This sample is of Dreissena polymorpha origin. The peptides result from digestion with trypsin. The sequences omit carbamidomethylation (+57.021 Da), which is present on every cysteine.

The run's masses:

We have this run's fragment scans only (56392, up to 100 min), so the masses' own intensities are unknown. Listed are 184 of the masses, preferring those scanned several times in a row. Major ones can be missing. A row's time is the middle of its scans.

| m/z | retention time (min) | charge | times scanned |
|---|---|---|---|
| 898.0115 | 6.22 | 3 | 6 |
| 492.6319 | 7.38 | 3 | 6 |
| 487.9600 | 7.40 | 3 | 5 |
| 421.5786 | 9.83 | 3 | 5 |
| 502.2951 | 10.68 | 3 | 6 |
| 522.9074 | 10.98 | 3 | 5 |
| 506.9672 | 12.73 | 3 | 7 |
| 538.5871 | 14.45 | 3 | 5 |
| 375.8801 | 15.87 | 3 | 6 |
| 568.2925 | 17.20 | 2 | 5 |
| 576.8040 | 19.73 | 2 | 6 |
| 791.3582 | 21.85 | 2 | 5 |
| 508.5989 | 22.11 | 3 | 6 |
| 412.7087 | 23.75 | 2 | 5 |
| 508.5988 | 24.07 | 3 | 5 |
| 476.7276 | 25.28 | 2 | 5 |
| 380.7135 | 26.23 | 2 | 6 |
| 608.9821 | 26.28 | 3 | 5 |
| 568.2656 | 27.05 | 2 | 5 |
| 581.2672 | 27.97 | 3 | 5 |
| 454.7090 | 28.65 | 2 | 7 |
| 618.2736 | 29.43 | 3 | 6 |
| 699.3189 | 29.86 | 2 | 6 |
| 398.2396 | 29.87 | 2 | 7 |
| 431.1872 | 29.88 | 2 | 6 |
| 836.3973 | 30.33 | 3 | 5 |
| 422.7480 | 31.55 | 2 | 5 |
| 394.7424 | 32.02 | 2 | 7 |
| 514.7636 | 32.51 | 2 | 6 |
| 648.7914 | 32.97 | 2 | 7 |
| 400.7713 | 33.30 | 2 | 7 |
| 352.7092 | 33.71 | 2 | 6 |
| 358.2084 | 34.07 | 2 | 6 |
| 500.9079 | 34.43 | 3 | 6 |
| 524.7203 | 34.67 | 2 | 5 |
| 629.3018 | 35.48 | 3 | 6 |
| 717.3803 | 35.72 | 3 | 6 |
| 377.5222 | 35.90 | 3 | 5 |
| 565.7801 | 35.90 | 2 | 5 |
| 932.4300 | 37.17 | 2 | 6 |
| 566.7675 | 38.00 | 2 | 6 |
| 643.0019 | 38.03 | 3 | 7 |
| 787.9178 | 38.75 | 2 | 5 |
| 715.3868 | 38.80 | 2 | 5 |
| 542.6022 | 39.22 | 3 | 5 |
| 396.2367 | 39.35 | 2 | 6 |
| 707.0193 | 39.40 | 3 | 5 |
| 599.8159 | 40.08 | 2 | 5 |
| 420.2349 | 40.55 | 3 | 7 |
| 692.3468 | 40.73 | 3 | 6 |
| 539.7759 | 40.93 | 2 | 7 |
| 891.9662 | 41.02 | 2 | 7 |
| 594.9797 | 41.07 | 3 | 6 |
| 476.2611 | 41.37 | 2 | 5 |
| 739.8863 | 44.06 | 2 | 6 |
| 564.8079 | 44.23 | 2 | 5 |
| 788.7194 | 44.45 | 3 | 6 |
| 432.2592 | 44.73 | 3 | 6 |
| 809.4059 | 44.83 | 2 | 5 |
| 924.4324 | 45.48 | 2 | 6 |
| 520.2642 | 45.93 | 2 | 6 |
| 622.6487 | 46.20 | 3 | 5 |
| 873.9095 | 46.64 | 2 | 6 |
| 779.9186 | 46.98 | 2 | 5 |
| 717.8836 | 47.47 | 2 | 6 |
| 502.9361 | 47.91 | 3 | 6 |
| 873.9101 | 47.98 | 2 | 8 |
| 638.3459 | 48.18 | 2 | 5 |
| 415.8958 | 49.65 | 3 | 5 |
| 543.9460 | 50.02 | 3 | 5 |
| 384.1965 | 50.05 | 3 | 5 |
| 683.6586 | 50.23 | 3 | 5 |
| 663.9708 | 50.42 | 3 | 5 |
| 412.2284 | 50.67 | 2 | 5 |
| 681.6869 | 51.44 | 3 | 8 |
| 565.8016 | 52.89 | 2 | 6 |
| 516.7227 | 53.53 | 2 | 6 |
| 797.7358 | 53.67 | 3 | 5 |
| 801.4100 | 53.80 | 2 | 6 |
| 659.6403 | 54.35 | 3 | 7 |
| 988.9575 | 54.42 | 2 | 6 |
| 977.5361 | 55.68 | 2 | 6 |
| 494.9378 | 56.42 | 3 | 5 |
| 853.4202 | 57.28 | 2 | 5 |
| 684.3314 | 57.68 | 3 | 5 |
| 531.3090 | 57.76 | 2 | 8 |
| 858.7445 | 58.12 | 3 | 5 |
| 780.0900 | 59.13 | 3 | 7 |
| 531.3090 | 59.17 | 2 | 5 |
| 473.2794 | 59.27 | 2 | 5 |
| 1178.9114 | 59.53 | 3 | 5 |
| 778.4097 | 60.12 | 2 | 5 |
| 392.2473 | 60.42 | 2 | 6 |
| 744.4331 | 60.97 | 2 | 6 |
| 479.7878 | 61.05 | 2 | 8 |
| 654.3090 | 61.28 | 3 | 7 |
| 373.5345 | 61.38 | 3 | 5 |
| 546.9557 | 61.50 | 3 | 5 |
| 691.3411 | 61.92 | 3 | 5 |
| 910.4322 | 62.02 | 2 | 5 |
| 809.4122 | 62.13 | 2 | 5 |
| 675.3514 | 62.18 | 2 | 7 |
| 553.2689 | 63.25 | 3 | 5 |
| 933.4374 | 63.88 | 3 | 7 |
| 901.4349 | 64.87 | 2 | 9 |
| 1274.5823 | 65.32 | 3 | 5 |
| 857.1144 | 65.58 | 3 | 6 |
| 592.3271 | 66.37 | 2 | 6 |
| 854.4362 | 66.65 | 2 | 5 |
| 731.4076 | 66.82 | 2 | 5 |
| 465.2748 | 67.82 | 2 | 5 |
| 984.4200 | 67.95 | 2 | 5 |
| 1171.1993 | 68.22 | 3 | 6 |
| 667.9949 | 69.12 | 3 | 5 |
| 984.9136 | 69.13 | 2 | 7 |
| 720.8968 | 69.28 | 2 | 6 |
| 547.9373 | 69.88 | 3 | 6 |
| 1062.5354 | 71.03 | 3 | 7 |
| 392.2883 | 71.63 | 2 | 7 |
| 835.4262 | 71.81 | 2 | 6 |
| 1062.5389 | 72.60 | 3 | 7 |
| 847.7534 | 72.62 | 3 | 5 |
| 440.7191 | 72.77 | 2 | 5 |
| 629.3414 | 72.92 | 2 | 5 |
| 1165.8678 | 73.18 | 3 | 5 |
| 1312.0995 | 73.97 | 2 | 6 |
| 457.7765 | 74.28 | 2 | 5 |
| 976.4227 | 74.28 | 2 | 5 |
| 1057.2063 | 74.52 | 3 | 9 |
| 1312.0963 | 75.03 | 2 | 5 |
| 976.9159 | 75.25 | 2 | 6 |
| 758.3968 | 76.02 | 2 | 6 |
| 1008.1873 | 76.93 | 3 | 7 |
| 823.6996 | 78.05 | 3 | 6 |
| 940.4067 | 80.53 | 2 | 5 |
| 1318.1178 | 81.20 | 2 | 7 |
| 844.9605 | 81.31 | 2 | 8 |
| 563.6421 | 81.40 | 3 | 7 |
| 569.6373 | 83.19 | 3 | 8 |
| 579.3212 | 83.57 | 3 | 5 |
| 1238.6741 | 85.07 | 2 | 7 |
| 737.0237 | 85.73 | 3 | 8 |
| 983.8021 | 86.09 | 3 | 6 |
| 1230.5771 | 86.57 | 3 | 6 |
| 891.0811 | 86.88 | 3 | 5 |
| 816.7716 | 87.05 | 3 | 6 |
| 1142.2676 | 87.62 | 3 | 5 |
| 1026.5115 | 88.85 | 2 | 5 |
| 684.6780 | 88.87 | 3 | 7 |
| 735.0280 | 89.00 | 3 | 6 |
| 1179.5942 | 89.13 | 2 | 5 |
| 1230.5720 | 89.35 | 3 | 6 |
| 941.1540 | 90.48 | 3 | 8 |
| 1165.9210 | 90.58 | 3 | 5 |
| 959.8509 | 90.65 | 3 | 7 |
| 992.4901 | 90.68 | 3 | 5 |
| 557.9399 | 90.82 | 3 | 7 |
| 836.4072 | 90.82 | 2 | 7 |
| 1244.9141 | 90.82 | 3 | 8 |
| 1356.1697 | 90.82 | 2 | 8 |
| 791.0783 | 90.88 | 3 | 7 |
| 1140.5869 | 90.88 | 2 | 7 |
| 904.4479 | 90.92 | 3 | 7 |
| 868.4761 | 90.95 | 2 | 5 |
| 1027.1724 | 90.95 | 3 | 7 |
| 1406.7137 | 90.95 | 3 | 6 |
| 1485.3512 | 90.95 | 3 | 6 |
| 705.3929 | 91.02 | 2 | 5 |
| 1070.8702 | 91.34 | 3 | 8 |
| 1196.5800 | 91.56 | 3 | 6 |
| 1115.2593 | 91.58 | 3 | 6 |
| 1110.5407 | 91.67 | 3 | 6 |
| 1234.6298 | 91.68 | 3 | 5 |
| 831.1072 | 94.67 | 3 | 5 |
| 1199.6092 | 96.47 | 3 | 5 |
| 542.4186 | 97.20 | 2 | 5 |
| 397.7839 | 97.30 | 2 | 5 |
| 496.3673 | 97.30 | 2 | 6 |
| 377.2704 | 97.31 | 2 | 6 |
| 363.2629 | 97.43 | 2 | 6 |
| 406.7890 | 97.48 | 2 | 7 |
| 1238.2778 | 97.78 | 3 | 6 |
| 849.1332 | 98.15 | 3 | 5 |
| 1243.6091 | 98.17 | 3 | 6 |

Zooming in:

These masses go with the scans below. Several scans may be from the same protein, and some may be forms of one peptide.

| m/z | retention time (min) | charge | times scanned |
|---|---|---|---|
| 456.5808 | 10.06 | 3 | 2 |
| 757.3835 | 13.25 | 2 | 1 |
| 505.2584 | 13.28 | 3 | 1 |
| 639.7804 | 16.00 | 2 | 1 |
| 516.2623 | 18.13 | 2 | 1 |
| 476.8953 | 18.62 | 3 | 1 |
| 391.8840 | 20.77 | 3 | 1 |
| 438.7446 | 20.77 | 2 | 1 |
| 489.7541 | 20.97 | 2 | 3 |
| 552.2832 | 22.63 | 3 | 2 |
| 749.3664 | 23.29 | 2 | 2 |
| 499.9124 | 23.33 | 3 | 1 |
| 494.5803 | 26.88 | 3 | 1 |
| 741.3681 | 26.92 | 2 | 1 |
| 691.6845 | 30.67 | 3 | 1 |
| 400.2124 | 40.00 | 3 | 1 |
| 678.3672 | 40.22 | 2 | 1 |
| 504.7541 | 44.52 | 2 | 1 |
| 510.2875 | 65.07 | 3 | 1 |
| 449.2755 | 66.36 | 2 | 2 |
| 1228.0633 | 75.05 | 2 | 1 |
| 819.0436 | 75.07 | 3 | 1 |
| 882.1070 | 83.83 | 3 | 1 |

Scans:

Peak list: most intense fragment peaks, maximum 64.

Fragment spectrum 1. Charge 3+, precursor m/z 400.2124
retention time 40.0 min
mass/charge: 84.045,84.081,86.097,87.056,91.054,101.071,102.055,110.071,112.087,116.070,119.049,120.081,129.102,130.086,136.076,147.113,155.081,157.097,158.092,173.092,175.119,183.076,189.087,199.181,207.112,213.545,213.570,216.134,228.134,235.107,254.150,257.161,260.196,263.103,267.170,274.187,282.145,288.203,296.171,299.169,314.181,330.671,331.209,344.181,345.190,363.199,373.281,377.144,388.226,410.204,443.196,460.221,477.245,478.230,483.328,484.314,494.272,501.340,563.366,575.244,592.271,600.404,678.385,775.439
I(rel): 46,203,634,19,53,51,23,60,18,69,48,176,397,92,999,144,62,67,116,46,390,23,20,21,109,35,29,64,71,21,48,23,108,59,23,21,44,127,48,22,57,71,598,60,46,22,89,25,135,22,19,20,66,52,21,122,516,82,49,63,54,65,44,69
Likeliest peptide: SKFDNLYGVR [98%]
Protein: Adenosylhomocysteinase (DPMN_193102, A0A9D3Y3L3)
Ion assignments: y1 +R 175.119, y2 +V 274.187, y3 +G 331.209, y4 +Y 494.272, b2 +SK 216.134, b3 +F 363.199, b4 +D 478.230, b5 +N 592.271, y1-NH3 158.092, y2-NH3 257.161, y3-NH3 314.181, y4-NH3 477.245, y7-NH3(2+) 410.204, b3-H2O 345.190, b4-H2O 460.221, b5-NH3 575.244, int(GV-CO) 129.102, int(GV) 157.097, int(NL) 228.134, int(FD-CO) 235.107, int(FD) 263.103, int(FDN) 377.144, immonium K-NH3 84.081, immonium L/I 86.097, immonium N 87.056, immonium R-NH3 112.087, immonium F 120.081, immonium Y 136.076

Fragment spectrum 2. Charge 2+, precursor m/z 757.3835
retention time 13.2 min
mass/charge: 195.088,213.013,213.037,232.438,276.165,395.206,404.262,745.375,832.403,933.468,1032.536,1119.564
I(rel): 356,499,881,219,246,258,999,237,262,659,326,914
Likeliest peptide: TVGHSVTSPEDTRK [90%]
Protein: Phosphomannomutase (DPMN_181014, A0A9D4I3B1)
Ion assignments: y3 +TRK 404.262, y6 +PED 745.375, y7 +S 832.403, y8 +T 933.468, y9 +V 1032.536, y10 +S 1119.564, b4 395.206, int(GH) 195.088

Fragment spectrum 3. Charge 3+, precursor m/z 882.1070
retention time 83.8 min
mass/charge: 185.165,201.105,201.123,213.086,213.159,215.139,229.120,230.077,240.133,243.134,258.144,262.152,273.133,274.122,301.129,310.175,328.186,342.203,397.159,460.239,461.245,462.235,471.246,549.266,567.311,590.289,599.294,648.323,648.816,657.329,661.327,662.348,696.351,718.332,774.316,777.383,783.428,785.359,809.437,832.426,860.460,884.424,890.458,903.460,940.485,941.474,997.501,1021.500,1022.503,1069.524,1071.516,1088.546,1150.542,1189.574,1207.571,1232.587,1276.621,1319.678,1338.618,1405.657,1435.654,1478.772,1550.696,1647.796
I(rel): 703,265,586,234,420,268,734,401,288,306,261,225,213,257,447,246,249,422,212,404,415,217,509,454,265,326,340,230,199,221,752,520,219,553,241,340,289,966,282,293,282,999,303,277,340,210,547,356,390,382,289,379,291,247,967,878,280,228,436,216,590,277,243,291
Likeliest peptide: HYNALGEVITNTVYEMLEKEYK [99%]
Protein: Arb2 domain-containing protein (DPMN_110019, A0A9D4KBD3)
Ion assignments: y2 +YK 310.175, y4 +KE 567.311, y5 +E 696.351, y6 +L 809.437, y7 +M 940.485, y8 +E 1069.524, y9 +Y 1232.587, y13 1647.796, b2 +HY 301.129, b5 +NAL 599.294, b7 +GE 785.359, b8 +V 884.424, b9 +I 997.501, b12(2+) +TNT 657.329, y7-NH3(2+) 462.235, b3-H2O 397.159, b12-H2O(2+) 648.323, b12-NH3(2+) 648.816, a2 273.133, int(EVI) 342.203

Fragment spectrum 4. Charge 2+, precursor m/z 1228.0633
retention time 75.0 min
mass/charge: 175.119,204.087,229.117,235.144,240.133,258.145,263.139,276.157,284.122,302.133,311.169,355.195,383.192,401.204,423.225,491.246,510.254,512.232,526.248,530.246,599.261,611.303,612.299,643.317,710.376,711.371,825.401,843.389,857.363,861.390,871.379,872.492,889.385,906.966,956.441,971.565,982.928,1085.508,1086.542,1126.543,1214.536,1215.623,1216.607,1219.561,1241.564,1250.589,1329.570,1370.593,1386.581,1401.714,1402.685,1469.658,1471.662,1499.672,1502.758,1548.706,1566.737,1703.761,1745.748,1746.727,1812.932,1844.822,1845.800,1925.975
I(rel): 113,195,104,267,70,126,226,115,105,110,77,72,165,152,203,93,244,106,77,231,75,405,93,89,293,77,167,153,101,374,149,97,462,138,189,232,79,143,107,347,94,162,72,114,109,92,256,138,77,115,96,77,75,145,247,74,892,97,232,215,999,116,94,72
Likeliest peptide: YVLDCTHPVEDGIMDVTSFEK [99%]
Protein: Large ribosomal subunit protein eL22 (DPMN_129218, A0A9D4K0B8)
Ion assignments: y2 +EK 276.157, y3 +F 423.225, y4 +S 510.254, y5 +T 611.303, y6 +V 710.376, y7 +D 825.401, y8 +M 956.441, y10 +GI 1126.543, y11 +D 1241.564, y12 +E 1370.593, y13 +V 1469.658, y14 +P 1566.737, y15 +H 1703.761, y17(2+) +CT 982.928, b2 +YV 263.139, b4 +LD 491.246, b7 +CTH 889.385, b9 +PV 1085.508, b10 +E 1214.536, b11 +D 1329.570, b12 +G 1386.581, b13 +I 1499.672, b15 +MD 1745.748, b16 +V 1844.822, y2-H2O 258.145, y14-H2O 1548.706, y15-H2O(2+) 843.389, b7-H2O 871.379, a2 235.144, a7 861.390, parent-NH3(2+) 1219.561, int(LD) 229.117
Likely also present: ETAVEIPNVTWEDVGGLENVKR, charge 2, m/z 1228.14; its peaks: y1 175.119, b3 302.133, b4 401.204, b5 530.246, y8 872.492, y9 971.565, y11 1215.623, y12 1401.714, y13 1502.758

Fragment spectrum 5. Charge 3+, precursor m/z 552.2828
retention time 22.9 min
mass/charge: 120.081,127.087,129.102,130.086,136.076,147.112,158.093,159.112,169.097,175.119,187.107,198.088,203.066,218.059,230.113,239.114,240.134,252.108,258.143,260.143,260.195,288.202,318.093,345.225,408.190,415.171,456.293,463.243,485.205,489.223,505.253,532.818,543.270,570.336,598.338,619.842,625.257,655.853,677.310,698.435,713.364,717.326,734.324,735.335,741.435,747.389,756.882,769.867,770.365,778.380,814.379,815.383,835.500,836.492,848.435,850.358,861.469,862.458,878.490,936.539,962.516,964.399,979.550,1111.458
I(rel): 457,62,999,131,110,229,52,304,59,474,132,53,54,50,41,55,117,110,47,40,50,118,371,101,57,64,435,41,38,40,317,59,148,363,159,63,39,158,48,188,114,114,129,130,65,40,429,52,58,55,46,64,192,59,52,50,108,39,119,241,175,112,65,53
Likeliest peptide: unidentified

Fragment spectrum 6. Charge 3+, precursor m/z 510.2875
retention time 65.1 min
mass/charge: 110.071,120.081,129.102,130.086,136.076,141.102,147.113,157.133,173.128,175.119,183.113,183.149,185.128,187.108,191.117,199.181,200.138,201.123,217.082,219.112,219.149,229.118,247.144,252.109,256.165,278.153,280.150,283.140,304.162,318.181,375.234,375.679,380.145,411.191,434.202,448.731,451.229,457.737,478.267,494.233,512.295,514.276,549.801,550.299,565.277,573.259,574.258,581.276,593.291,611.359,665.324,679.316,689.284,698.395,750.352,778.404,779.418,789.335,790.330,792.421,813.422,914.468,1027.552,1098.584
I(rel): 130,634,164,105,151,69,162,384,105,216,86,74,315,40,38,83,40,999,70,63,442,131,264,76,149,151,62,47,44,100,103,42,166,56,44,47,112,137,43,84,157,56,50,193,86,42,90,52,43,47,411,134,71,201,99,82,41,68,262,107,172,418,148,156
Likeliest peptide: VFAIALTDSVHSLR [99%]
Protein: Arb2 domain-containing protein (DPMN_110019, A0A9D4KBD3)
Ion assignments: y1 +R 175.119, y3 +SL 375.234, y4 +H 512.295, y5 +V 611.359, y6 +S 698.395, y7 +D 813.422, y8 +T 914.468, y8(2+) 457.737, y9 +L 1027.552, y9(2+) 514.276, y10 +A 1098.584, y10(2+) 549.801, b2 +VF 247.144, b3 +A 318.181, y8-H2O(2+) 448.731, a2 219.149, int(AIA) 256.165, immonium H 110.071, immonium F 120.081

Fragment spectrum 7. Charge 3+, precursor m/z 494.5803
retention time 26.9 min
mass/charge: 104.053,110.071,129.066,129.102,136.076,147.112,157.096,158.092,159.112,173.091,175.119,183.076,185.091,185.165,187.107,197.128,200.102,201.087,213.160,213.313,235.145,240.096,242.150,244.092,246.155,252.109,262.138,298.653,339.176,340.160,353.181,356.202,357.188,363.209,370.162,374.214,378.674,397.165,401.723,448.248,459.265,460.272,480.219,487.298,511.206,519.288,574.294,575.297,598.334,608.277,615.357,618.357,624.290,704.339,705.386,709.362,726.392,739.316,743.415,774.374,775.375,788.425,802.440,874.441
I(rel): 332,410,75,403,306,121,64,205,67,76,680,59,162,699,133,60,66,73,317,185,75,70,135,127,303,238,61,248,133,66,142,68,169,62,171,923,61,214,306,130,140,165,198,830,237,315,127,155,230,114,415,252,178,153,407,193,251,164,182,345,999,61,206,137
Likeliest peptide: MQHNLDQQIQAR [99%]
Protein: EF-hand domain-containing protein (DPMN_155818, A0A9D4JBQ5)
Ion assignments: y1 +R 175.119, y2 +A 246.155, y3 +Q 374.214, y4 +I 487.298, y5 +Q 615.357, y6 +Q 743.415, b3 +MQH 397.165, b4 +N 511.206, b5 +L 624.290, b6 +D 739.316, b6(2+) 370.162, y1-NH3 158.092, y3-H2O 356.202, y3-NH3 357.188, y5-NH3 598.334, y6-NH3 726.392, int(QA) 200.102, int(QI) 242.150, int(DQ) 244.092, int(HN) 252.109, int(HNLD) 480.219, immonium M 104.053, immonium H 110.071

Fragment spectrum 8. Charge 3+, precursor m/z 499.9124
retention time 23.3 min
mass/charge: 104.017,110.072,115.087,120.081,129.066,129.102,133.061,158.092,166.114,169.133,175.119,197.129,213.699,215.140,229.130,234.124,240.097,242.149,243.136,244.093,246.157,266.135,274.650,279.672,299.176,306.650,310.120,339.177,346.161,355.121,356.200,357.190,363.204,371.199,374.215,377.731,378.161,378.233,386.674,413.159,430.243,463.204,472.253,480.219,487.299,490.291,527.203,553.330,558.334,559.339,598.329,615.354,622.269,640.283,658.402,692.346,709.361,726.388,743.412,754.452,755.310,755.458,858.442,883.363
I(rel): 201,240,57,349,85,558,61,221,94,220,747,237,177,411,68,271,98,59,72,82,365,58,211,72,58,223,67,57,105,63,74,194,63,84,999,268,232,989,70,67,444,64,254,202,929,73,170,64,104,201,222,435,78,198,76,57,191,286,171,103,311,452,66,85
Compared with scan 7, the neutral mass is about 16.00 Da heavier. The peaks in common include scan 7's y1, y2, y3, y4, y5 and y6. Shifted by that mass, divided by the ion's charge: that scan's b3 to 413.159, b4 to 527.203, b5 to 640.283, b6 to 755.310, b6(2+) to 378.161.
Likeliest peptide: M[Oxidation]QHNLDQQIQAR [99%]
Protein: EF-hand domain-containing protein (DPMN_155818, A0A9D4JBQ5)
Ion assignments: y1 +R 175.119, y2 +A 246.157, y3 +Q 374.215, y4 +I 487.299, y5 +Q 615.354, y6 +Q 743.412, y7 +D 858.442, b3 +M[Oxidation]QH 413.159, b4 +N 527.203, b5 +L 640.283, b6 +D 755.310, b6(2+) 378.161, b7 +Q 883.363, y1-NH3 158.092, y2-NH3 229.130, y3-NH3 357.190, y5-NH3 598.329, y6-NH3 726.388, b4-CH4SO 463.204, b5-H2O 622.269, int(QI) 242.149, int(DQ) 244.093, int(HNLD) 480.219, immonium H 110.072

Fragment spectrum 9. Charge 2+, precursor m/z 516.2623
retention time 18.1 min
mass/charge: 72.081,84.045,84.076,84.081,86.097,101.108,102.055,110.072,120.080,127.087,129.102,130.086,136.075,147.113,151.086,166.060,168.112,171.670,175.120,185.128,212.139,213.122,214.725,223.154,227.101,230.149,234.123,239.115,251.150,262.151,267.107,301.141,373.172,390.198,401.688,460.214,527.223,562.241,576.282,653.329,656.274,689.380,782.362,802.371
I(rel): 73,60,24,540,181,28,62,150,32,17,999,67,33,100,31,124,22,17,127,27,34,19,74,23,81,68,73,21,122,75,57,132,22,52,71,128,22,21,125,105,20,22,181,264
Likeliest peptide: KTPEWNEK [98%]
Protein: TLDc domain-containing protein (DPMN_125132, A0A9D4GXP0)
Ion assignments: y1 +K 147.113, y3 +NE 390.198, y4 +W 576.282, y6 +PE 802.371, y6(2+) 401.688, b2 +KT 230.149, y1-H2O 129.102, y1-NH3 130.086, y3-NH3 373.172, b2-H2O 212.139, b2-NH3 213.122, a1 101.108, immonium E-H2O 84.045, immonium K-NH3 84.081, immonium E 102.055

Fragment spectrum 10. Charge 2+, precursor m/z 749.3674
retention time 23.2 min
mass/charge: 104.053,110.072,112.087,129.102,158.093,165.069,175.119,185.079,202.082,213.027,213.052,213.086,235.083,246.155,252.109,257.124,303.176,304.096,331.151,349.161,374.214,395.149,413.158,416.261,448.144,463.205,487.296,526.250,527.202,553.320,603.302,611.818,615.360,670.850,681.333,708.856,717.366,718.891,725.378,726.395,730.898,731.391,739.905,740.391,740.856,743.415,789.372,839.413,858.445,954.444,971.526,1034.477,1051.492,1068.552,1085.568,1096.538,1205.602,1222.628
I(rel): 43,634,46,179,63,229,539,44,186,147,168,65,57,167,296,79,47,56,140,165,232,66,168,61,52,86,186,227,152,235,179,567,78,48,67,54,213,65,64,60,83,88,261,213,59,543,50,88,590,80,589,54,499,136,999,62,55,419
Same neutral mass as scan 8, in a different charge state and at about the same time. The peaks in common include that scan's b4, y1, y2, y3, y4, y5, y6 and y7.
Likeliest peptide: M[Oxidation]QHNLDQQIQAR [99%]
Protein: EF-hand domain-containing protein (DPMN_155818, A0A9D4JBQ5)
Ion assignments: y1 +R 175.119, y2 +A 246.155, y3 +Q 374.214, y4 +I 487.296, y5 +Q 615.360, y6 +Q 743.415, y7 +D 858.445, y8 +L 971.526, y9 +N 1085.568, y10 +H 1222.628, y10(2+) 611.818, b3 +M[Oxidation]QH 413.158, b4 +N 527.202, y1-NH3 158.093, y6-NH3 726.395, y9-NH3 1068.552, y10-NH3 1205.602, y10-NH3(2+) 603.302, b3-CH4SO 349.161, b3-H2O 395.149, b4-CH4SO 463.205, parent-CH4SO(2+) 717.366, parent-NH3(2+) 740.856, int(HN) 252.109, int(QQ) 257.124, immonium M 104.053, immonium H 110.072, immonium R-NH3 112.087

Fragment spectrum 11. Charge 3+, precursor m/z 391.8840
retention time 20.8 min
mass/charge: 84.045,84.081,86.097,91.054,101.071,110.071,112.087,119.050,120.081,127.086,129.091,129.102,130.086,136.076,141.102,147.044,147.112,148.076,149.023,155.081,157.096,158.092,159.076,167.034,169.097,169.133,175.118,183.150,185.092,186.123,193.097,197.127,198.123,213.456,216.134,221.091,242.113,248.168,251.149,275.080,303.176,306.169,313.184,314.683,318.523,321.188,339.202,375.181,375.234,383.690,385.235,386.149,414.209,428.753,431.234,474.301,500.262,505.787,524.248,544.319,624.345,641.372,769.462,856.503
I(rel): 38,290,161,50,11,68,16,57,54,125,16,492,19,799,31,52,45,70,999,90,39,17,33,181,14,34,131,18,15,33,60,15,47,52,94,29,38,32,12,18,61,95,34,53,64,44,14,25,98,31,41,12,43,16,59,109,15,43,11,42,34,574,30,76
Likeliest peptide: YGPSKPLQGAR [99%]
Protein: Adenosylhomocysteinase (DPMN_193102, A0A9D3Y3L3)
Ion assignments: y1 +R 175.118, y3 +GA 303.176, y4 +Q 431.234, y5 +L 544.319, y6 +P 641.372, y6(2+) 321.188, y7 +K 769.462, y7(2+) 385.235, y8 +S 856.503, y8(2+) 428.753, y9(3+) +P 318.523, y10(2+) +G 505.787, b2 +YG 221.091, b10(2+) 500.262, y1-NH3 158.092, y4-NH3 414.209, y6-NH3 624.345, a2 193.097, int(GPS) 242.113, int(PSK) 313.184, int(PLQ) 339.202, immonium Q-NH3 84.045, immonium K-NH3 84.081, immonium L/I 86.097, immonium Q 101.071, immonium R-NH3 112.087, immonium Y 136.076

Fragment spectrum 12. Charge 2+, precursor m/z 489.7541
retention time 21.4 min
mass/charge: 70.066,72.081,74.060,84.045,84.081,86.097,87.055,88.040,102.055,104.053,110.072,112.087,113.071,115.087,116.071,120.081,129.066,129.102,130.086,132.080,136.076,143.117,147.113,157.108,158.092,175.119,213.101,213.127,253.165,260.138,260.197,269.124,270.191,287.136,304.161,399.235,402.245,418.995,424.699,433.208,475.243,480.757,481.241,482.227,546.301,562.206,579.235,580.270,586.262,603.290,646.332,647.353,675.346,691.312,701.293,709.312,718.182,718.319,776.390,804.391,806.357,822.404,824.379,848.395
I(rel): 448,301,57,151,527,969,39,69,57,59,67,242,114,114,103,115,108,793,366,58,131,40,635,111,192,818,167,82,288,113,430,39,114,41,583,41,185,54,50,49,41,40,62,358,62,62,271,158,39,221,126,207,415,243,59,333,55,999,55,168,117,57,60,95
Likeliest peptide: LREFEER [99%]
Protein: Arb2 domain-containing protein (DPMN_110019, A0A9D4KBD3)
Ion assignments: y1 +R 175.119, y2 +E 304.161, y3 +E 433.208, y4 +F 580.270, y5 +E 709.312, b2 +LR 270.191, b3 +E 399.235, b4 +F 546.301, b5 +E 675.346, b6 +E 804.391, y1-H2O 157.108, y1-NH3 158.092, y2-NH3 287.136, y5-H2O 691.312, y6-NH3 848.395, y6-NH3(2+) 424.699, b2-NH3 253.165, a5 647.353, a6 776.390, parent-H2O(2+) 480.757, parent-NH3(2+) 481.241, immonium E-H2O 84.045, immonium L/I 86.097, immonium E 102.055, immonium R-NH3 112.087, immonium F 120.081

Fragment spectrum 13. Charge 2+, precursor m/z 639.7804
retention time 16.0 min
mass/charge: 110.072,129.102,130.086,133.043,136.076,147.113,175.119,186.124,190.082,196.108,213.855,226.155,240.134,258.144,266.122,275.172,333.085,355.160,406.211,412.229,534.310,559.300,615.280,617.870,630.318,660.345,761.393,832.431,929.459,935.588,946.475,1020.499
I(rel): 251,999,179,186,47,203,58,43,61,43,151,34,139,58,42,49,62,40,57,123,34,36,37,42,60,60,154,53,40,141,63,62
Likeliest peptide: DGCNATTFHQK [99%]
Protein: TLDc domain-containing protein (DPMN_125132, A0A9D4GXP0)
Ion assignments: y1 +K 147.113, y2 +Q 275.172, y3 +H 412.229, y4 +F 559.300, y5 +T 660.345, y6 +T 761.393, y7 +A 832.431, y8 +N 946.475, b3 +DGC 333.085, y1-H2O 129.102, y1-NH3 130.086, y2-NH3 258.144, immonium H 110.072, immonium C(cam) 133.043

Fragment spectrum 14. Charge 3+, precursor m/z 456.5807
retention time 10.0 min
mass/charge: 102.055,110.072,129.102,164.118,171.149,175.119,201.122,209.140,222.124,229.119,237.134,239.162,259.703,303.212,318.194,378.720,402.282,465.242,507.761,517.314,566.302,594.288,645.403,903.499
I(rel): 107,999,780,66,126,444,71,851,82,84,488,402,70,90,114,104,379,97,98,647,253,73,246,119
Likeliest peptide: HVVEEEKDVKR [99%]
Protein: Uncharacterized protein (DPMN_012487, A0A9D4S3E6)
Ion assignments: y1 +R 175.119, y2 +K 303.212, y3 +V 402.282, y4 +D 517.314, y5 +K 645.403, y7 +EE 903.499, y9(2+) +VE 566.302, b2 +HV 237.134, b4 +VE 465.242, b5 +E 594.288, y6-H2O(2+) 378.720, y8-H2O(2+) 507.761, b3-H2O 318.194, a2 209.140, int(VE-CO) 201.122, int(VE) 229.119, immonium E 102.055, immonium H 110.072

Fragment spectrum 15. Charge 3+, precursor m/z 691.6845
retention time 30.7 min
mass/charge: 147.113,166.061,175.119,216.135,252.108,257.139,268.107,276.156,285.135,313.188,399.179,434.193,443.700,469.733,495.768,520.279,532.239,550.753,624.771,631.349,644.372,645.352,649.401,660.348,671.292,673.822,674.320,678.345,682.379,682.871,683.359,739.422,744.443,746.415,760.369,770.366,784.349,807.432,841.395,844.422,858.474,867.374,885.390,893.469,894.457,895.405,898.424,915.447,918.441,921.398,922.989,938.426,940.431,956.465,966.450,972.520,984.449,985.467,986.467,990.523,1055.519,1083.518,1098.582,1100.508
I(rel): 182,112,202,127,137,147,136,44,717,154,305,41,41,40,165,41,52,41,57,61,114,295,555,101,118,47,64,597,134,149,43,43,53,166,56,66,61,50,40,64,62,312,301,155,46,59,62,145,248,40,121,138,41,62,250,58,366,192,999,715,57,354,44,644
Likeliest peptide: none found

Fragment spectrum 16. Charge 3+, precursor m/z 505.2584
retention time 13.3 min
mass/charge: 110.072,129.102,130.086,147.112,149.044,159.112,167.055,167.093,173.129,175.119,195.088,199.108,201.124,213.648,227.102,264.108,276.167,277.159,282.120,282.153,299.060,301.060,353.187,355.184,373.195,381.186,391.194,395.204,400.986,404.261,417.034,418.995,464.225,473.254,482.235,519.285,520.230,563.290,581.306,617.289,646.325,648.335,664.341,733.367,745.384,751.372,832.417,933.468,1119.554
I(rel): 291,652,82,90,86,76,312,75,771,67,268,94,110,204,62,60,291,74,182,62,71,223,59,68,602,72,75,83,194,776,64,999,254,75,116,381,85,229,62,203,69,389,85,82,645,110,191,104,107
The same neutral mass as scan 2, in a different charge state and at about the same time. The peaks in common include that scan's b4, y3, y6, y7, y8 and y10.
Likeliest peptide: TVGHSVTSPEDTRK [99%]
Protein: Phosphomannomutase (DPMN_181014, A0A9D4I3B1)
Ion assignments: y1 +K 147.112, y3 +TR 404.261, y4 +D 519.285, y5 +E 648.335, y6 +P 745.384, y6(2+) 373.195, y7 +S 832.417, y8 +T 933.468, y10 +SV 1119.554, b2 +TV 201.124, b4 +GH 395.204, b5 +S 482.235, b6 +V 581.306, y1-H2O 129.102, y1-NH3 130.086, b5-H2O 464.225, b6-H2O 563.290, b6-H2O(2+) 282.153, b7-H2O 664.341, b8-H2O 751.372, a2 173.129, int(GH-CO) 167.093, int(GH) 195.088, int(PE-CO) 199.108, int(PE) 227.102, int(GHS-H2O) 264.108, int(GHS) 282.120, int(VGHS) 381.186, immonium H 110.072

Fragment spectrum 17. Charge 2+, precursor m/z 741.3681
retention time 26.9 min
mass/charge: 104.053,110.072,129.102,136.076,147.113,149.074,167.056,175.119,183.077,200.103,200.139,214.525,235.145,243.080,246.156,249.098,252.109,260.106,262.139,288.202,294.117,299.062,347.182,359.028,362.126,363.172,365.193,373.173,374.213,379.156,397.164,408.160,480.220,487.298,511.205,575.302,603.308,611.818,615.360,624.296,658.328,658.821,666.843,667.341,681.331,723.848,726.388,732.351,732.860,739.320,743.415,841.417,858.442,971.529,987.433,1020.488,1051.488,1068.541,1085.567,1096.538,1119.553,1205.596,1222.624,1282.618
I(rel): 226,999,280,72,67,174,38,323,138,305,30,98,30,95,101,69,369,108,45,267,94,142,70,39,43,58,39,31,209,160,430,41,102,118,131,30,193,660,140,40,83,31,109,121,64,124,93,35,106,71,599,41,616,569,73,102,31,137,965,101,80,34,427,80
The same neutral mass as scan 7, in a different charge state and at about the same time. The peaks in common include that scan's b5, b6, y1, y2, y3, y4, y5 and y6.
Likeliest peptide: MQHNLDQQIQAR [99%]
Protein: EF-hand domain-containing protein (DPMN_155818, A0A9D4JBQ5)
Ion assignments: y1 +R 175.119, y2 +A 246.156, y3 +Q 374.213, y4 +I 487.298, y5 +Q 615.360, y6 +Q 743.415, y7 +D 858.442, y8 +L 971.529, y9 +N 1085.567, y10 +H 1222.624, y10(2+) 611.818, b2 +MQ 260.106, b3 +H 397.164, b4 +N 511.205, b5 +L 624.296, b6 +D 739.320, y6-NH3 726.388, y7-NH3 841.417, y9-NH3 1068.541, y10-NH3 1205.596, y10-NH3(2+) 603.308, y11-H2O(2+) 666.843, y11-NH3(2+) 667.341, b2-NH3 243.080, b3-H2O 379.156, parent-NH3(2+) 732.860, int(QA) 200.103, int(HN) 252.109, int(HNL) 365.193, int(HNLD) 480.220, immonium M 104.053, immonium H 110.072

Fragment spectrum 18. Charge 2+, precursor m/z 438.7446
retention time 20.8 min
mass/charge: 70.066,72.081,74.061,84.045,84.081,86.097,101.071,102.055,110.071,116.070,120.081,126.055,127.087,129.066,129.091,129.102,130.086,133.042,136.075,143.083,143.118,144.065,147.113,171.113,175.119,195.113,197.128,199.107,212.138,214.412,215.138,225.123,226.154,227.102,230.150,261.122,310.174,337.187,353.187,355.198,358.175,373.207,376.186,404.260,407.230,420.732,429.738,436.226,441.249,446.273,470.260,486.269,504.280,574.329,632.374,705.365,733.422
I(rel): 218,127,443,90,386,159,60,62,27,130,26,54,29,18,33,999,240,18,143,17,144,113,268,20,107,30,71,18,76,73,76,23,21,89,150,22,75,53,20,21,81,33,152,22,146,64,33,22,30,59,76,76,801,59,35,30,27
Likeliest peptide: [Acetyl]-TTKPPYK [99%]
Protein: Adenosylhomocysteinase (DPMN_193102, A0A9D3Y3L3)
Ion assignments: y1 +K 147.113, y2 +Y 310.174, y3 +P 407.230, y4 +P 504.280, y5 +K 632.374, y6 +T 733.422, b1 +[Acetyl]-T 144.065, b3 +TK 373.207, b4 +P 470.260, y1-H2O 129.102, y1-NH3 130.086, y4-H2O 486.269, b2-H2O 227.102, b3-H2O 355.198, a1 116.070, parent-H2O(2+) 429.738, int(PPY) 358.175, immonium P 70.066, immonium T 74.061, immonium K-NH3 84.081, immonium Y 136.075

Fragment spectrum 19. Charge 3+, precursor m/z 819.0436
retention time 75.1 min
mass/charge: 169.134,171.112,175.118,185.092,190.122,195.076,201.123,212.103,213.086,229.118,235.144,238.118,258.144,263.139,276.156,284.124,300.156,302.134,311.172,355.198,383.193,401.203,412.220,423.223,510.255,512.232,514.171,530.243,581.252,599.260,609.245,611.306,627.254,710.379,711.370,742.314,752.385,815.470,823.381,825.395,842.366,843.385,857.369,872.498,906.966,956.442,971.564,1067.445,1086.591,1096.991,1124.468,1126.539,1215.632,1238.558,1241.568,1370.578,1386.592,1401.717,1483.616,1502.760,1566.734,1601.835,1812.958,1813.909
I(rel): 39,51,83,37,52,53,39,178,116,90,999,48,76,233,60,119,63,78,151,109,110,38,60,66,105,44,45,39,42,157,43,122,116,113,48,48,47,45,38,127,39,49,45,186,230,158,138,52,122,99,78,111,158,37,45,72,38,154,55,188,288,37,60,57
Same neutral mass as scan 4, in a different charge state and at about the same time. The peaks in common include scan 4's y4, y5, y6, y7, y8, y10, y11 and y14.
Likeliest peptide: YVLDCTHPVEDGIMDVTSFEK [99%]
Protein: Large ribosomal subunit protein eL22 (DPMN_129218, A0A9D4K0B8)
Ion assignments: y2 +EK 276.156, y3 +F 423.223, y4 +S 510.255, y5 +T 611.306, y6 +V 710.379, y7 +D 825.395, y8 +M 956.442, y10 +GI 1126.539, y11 +D 1241.568, y14 +PVE 1566.734, y19(2+) 1096.991, b2 +YV 263.139, b12 1386.592, y2-H2O 258.144, y15-H2O(2+) 843.385, a2 235.144, int(GI) 171.112, int(VT) 201.123, int(LD) 229.118, int(DCTH) 514.171
Likely also present: ETAVEIPNVTWEDVGGLENVKR, charge 3, m/z 819.09; its peaks: y1 175.118, b3 302.134, b4 401.203, b5 530.243, y7 815.470, y8 872.498, y9 971.564, y10 1086.591, y11 1215.632, y12 1401.717, y13 1502.760, y14 1601.835

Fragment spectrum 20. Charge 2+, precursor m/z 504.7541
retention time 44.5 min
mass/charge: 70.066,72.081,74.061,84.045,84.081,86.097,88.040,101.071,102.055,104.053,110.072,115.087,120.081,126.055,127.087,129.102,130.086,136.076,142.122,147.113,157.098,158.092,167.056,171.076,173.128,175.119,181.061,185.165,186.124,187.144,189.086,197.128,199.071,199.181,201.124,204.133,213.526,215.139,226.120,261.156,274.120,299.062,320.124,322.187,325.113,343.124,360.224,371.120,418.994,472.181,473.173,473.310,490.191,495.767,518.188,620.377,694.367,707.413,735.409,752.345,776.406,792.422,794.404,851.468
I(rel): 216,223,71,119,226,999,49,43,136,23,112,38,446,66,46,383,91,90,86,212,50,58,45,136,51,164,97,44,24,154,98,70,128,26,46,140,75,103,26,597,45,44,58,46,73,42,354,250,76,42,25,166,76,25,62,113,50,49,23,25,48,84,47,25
Likeliest peptide: ESGDFLVGGK [99%]
Protein: Casein kinase I isoform alpha (DPMN_179721, A0A9D4IJT7)
Ion assignments: y1 +K 147.113, y2 +G 204.133, y3 +G 261.156, y4 +V 360.224, y5 +L 473.310, y6 +F 620.377, y7 +D 735.409, y8 +G 792.422, y1-H2O 129.102, y1-NH3 130.086, y2-H2O 186.124, b2-H2O 199.071, b4-H2O 371.120, b5-H2O 518.188, a1 102.055, a2 189.086, int(VG) 157.098, int(GDF) 320.124, immonium V 72.081, immonium E-H2O 84.045, immonium K-NH3 84.081, immonium L/I 86.097, immonium D 88.040, immonium F 120.081

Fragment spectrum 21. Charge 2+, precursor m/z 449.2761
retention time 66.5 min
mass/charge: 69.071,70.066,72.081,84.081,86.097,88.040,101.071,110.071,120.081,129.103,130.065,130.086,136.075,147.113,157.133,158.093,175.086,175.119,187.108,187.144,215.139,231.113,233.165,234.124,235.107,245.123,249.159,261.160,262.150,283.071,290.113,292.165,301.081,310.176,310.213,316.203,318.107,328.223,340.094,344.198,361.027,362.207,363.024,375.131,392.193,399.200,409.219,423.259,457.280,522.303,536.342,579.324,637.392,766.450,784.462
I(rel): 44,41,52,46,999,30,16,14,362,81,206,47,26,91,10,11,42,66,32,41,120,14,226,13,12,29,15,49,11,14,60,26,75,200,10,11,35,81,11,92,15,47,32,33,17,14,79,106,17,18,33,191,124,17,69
Likeliest peptide: IFTLLYK [99%]
Protein: a variant or close relative of TLDc domain-containing protein (DPMN_125132, A0A9D4GXP0)
Ion assignments: y1 +K 147.113, y2 +Y 310.176, y3 +L 423.259, y4 +L 536.342, y5 +T 637.392, y6 +F 784.462, b2 +IF 261.160, b3 +T 362.207, y1-H2O 129.103, y1-NH3 130.086, y2-H2O 292.165, y6-H2O 766.450, b3-H2O 344.198, b4-H2O 457.280, a2 233.165, int(TL-CO) 187.144, int(TL) 215.139, int(TLL-H2O) 310.213, int(TLL) 328.223, immonium K-NH3 84.081, immonium L/I 86.097, immonium F 120.081, immonium Y 136.075

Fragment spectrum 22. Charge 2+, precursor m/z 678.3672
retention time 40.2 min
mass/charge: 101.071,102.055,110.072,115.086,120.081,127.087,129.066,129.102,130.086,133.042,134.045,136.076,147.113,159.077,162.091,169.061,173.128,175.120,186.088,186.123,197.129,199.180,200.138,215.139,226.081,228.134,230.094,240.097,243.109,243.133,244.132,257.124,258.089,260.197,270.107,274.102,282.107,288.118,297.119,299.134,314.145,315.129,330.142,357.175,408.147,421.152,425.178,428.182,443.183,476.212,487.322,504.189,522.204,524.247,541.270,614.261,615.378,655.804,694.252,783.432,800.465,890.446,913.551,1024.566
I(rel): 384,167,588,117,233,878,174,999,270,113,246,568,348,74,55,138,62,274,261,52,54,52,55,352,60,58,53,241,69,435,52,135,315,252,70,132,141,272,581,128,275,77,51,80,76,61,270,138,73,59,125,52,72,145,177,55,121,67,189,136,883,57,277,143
Likeliest peptide: EGQQIGQQNILK [99%]
Protein: Phosphomannomutase (DPMN_181014, A0A9D4I3B1)
Ion assignments: y1 +K 147.113, y2 +L 260.197, y4 +NI 487.322, y5 +Q 615.378, y7 +GQ 800.465, y8 +I 913.551, b3 +EGQ 315.129, b4 +Q 443.183, y1-H2O 129.102, y1-NH3 130.086, y7-NH3 783.432, y9-NH3 1024.566, b2-H2O 169.061, b3-H2O 297.119, b4-H2O 425.178, a1 102.055, a2 159.077, int(GQQ) 314.145, immonium Q 101.071

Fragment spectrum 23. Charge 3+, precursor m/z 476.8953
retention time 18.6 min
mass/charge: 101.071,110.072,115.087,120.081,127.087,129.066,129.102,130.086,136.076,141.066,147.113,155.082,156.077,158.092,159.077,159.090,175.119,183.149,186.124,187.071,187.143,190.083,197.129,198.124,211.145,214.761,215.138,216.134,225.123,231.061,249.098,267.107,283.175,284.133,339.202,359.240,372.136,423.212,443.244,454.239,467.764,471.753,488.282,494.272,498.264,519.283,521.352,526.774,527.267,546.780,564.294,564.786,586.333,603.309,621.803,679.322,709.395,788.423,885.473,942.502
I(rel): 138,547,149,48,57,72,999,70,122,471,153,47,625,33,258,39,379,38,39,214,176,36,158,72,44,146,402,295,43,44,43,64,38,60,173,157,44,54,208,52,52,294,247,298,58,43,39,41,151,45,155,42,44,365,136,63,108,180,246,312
Likeliest peptide: ADDGQGPGKDEALR [99%]
Protein: Golgi integral membrane protein 4 (DPMN_162102, A0A9D4EPZ3)
Ion assignments: y1 +R 175.119, y3 +AL 359.240, y4 +E 488.282, y5 +D 603.309, y7 +GK 788.423, y8 +P 885.473, y8(2+) 443.244, y9 +G 942.502, y9(2+) 471.753, y11(2+) +GQ 564.294, y12(2+) +D 621.803, y13(2+) +D 679.322, b2 +AD 187.071, y1-NH3 158.092, y10-H2O(2+) 526.774, y10-NH3(2+) 527.267, a2 159.077, int(PGK) 283.175, immonium Q 101.071

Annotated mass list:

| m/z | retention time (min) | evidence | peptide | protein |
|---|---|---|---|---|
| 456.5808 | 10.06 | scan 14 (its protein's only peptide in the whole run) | HVVEEEKDVKR | Uncharacterized protein (A0A9D4S3E6) (rests on one peptide) |
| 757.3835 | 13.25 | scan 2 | TVGHSVTSPEDTRK | Phosphomannomutase (A0A9D4I3B1) |
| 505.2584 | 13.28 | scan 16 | TVGHSVTSPEDTRK | Phosphomannomutase (A0A9D4I3B1) |
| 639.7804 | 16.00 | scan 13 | DGCNATTFHQK | TLDc domain-containing protein (A0A9D4GXP0) |
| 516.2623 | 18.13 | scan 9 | KTPEWNEK | TLDc domain-containing protein (A0A9D4GXP0) |
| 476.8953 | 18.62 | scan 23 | ADDGQGPGKDEALR | Golgi integral membrane protein 4 (A0A9D4EPZ3) |
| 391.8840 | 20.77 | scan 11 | YGPSKPLQGAR | Adenosylhomocysteinase (A0A9D3Y3L3) |
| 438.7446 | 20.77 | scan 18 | [Acetyl]-TTKPPYK | Adenosylhomocysteinase (A0A9D3Y3L3) |
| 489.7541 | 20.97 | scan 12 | LREFEER | Arb2 domain-containing protein (A0A9D4KBD3) |
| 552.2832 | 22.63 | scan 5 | not assigned | - |
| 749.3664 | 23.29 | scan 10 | M[Oxidation]QHNLDQQIQAR | EF-hand domain-containing protein (A0A9D4JBQ5) |
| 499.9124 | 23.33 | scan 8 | M[Oxidation]QHNLDQQIQAR | EF-hand domain-containing protein (A0A9D4JBQ5) |
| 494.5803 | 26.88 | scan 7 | MQHNLDQQIQAR | EF-hand domain-containing protein (A0A9D4JBQ5) |
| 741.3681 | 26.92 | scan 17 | MQHNLDQQIQAR | EF-hand domain-containing protein (A0A9D4JBQ5) |
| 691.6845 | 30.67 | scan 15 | not assigned | - |
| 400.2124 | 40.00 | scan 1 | SKFDNLYGVR | Adenosylhomocysteinase (A0A9D3Y3L3) |
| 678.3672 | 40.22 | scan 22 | EGQQIGQQNILK | Phosphomannomutase (A0A9D4I3B1) |
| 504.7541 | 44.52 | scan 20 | ESGDFLVGGK | Casein kinase I isoform alpha (A0A9D4IJT7) |
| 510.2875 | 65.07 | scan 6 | VFAIALTDSVHSLR | Arb2 domain-containing protein (A0A9D4KBD3) |
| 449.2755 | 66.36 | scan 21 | IFTLLYK | a variant or close relative of TLDc domain-containing protein (A0A9D4GXP0) |
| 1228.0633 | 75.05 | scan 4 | YVLDCTHPVEDGIMDVTSFEK | Large ribosomal subunit protein eL22 (A0A9D4K0B8) |
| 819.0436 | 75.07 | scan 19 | YVLDCTHPVEDGIMDVTSFEK | Large ribosomal subunit protein eL22 (A0A9D4K0B8) |
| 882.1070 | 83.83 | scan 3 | HYNALGEVITNTVYEMLEKEYK | Arb2 domain-containing protein (A0A9D4KBD3) |

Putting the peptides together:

- Scans 1, 11 and 18: 3 peptides of Adenosylhomocysteinase (DPMN_193102, A0A9D3Y3L3). These scans cover residues 2-8, 39-49 and 188-197 of its 433 residues.
- Scans 2, 16 and 22: 2 peptides of Phosphomannomutase (DPMN_181014, A0A9D4I3B1). These scans cover residues 79-90 and 226-239 of its 250 residues.
- Scans 3, 6 and 12: 3 peptides of Arb2 domain-containing protein (DPMN_110019, A0A9D4KBD3). These scans cover residues 96-117 and 257-277 of its 363 residues.
- Scans 9, 13 and 21: 3 peptides of TLDc domain-containing protein (DPMN_125132, A0A9D4GXP0) or of its close relatives.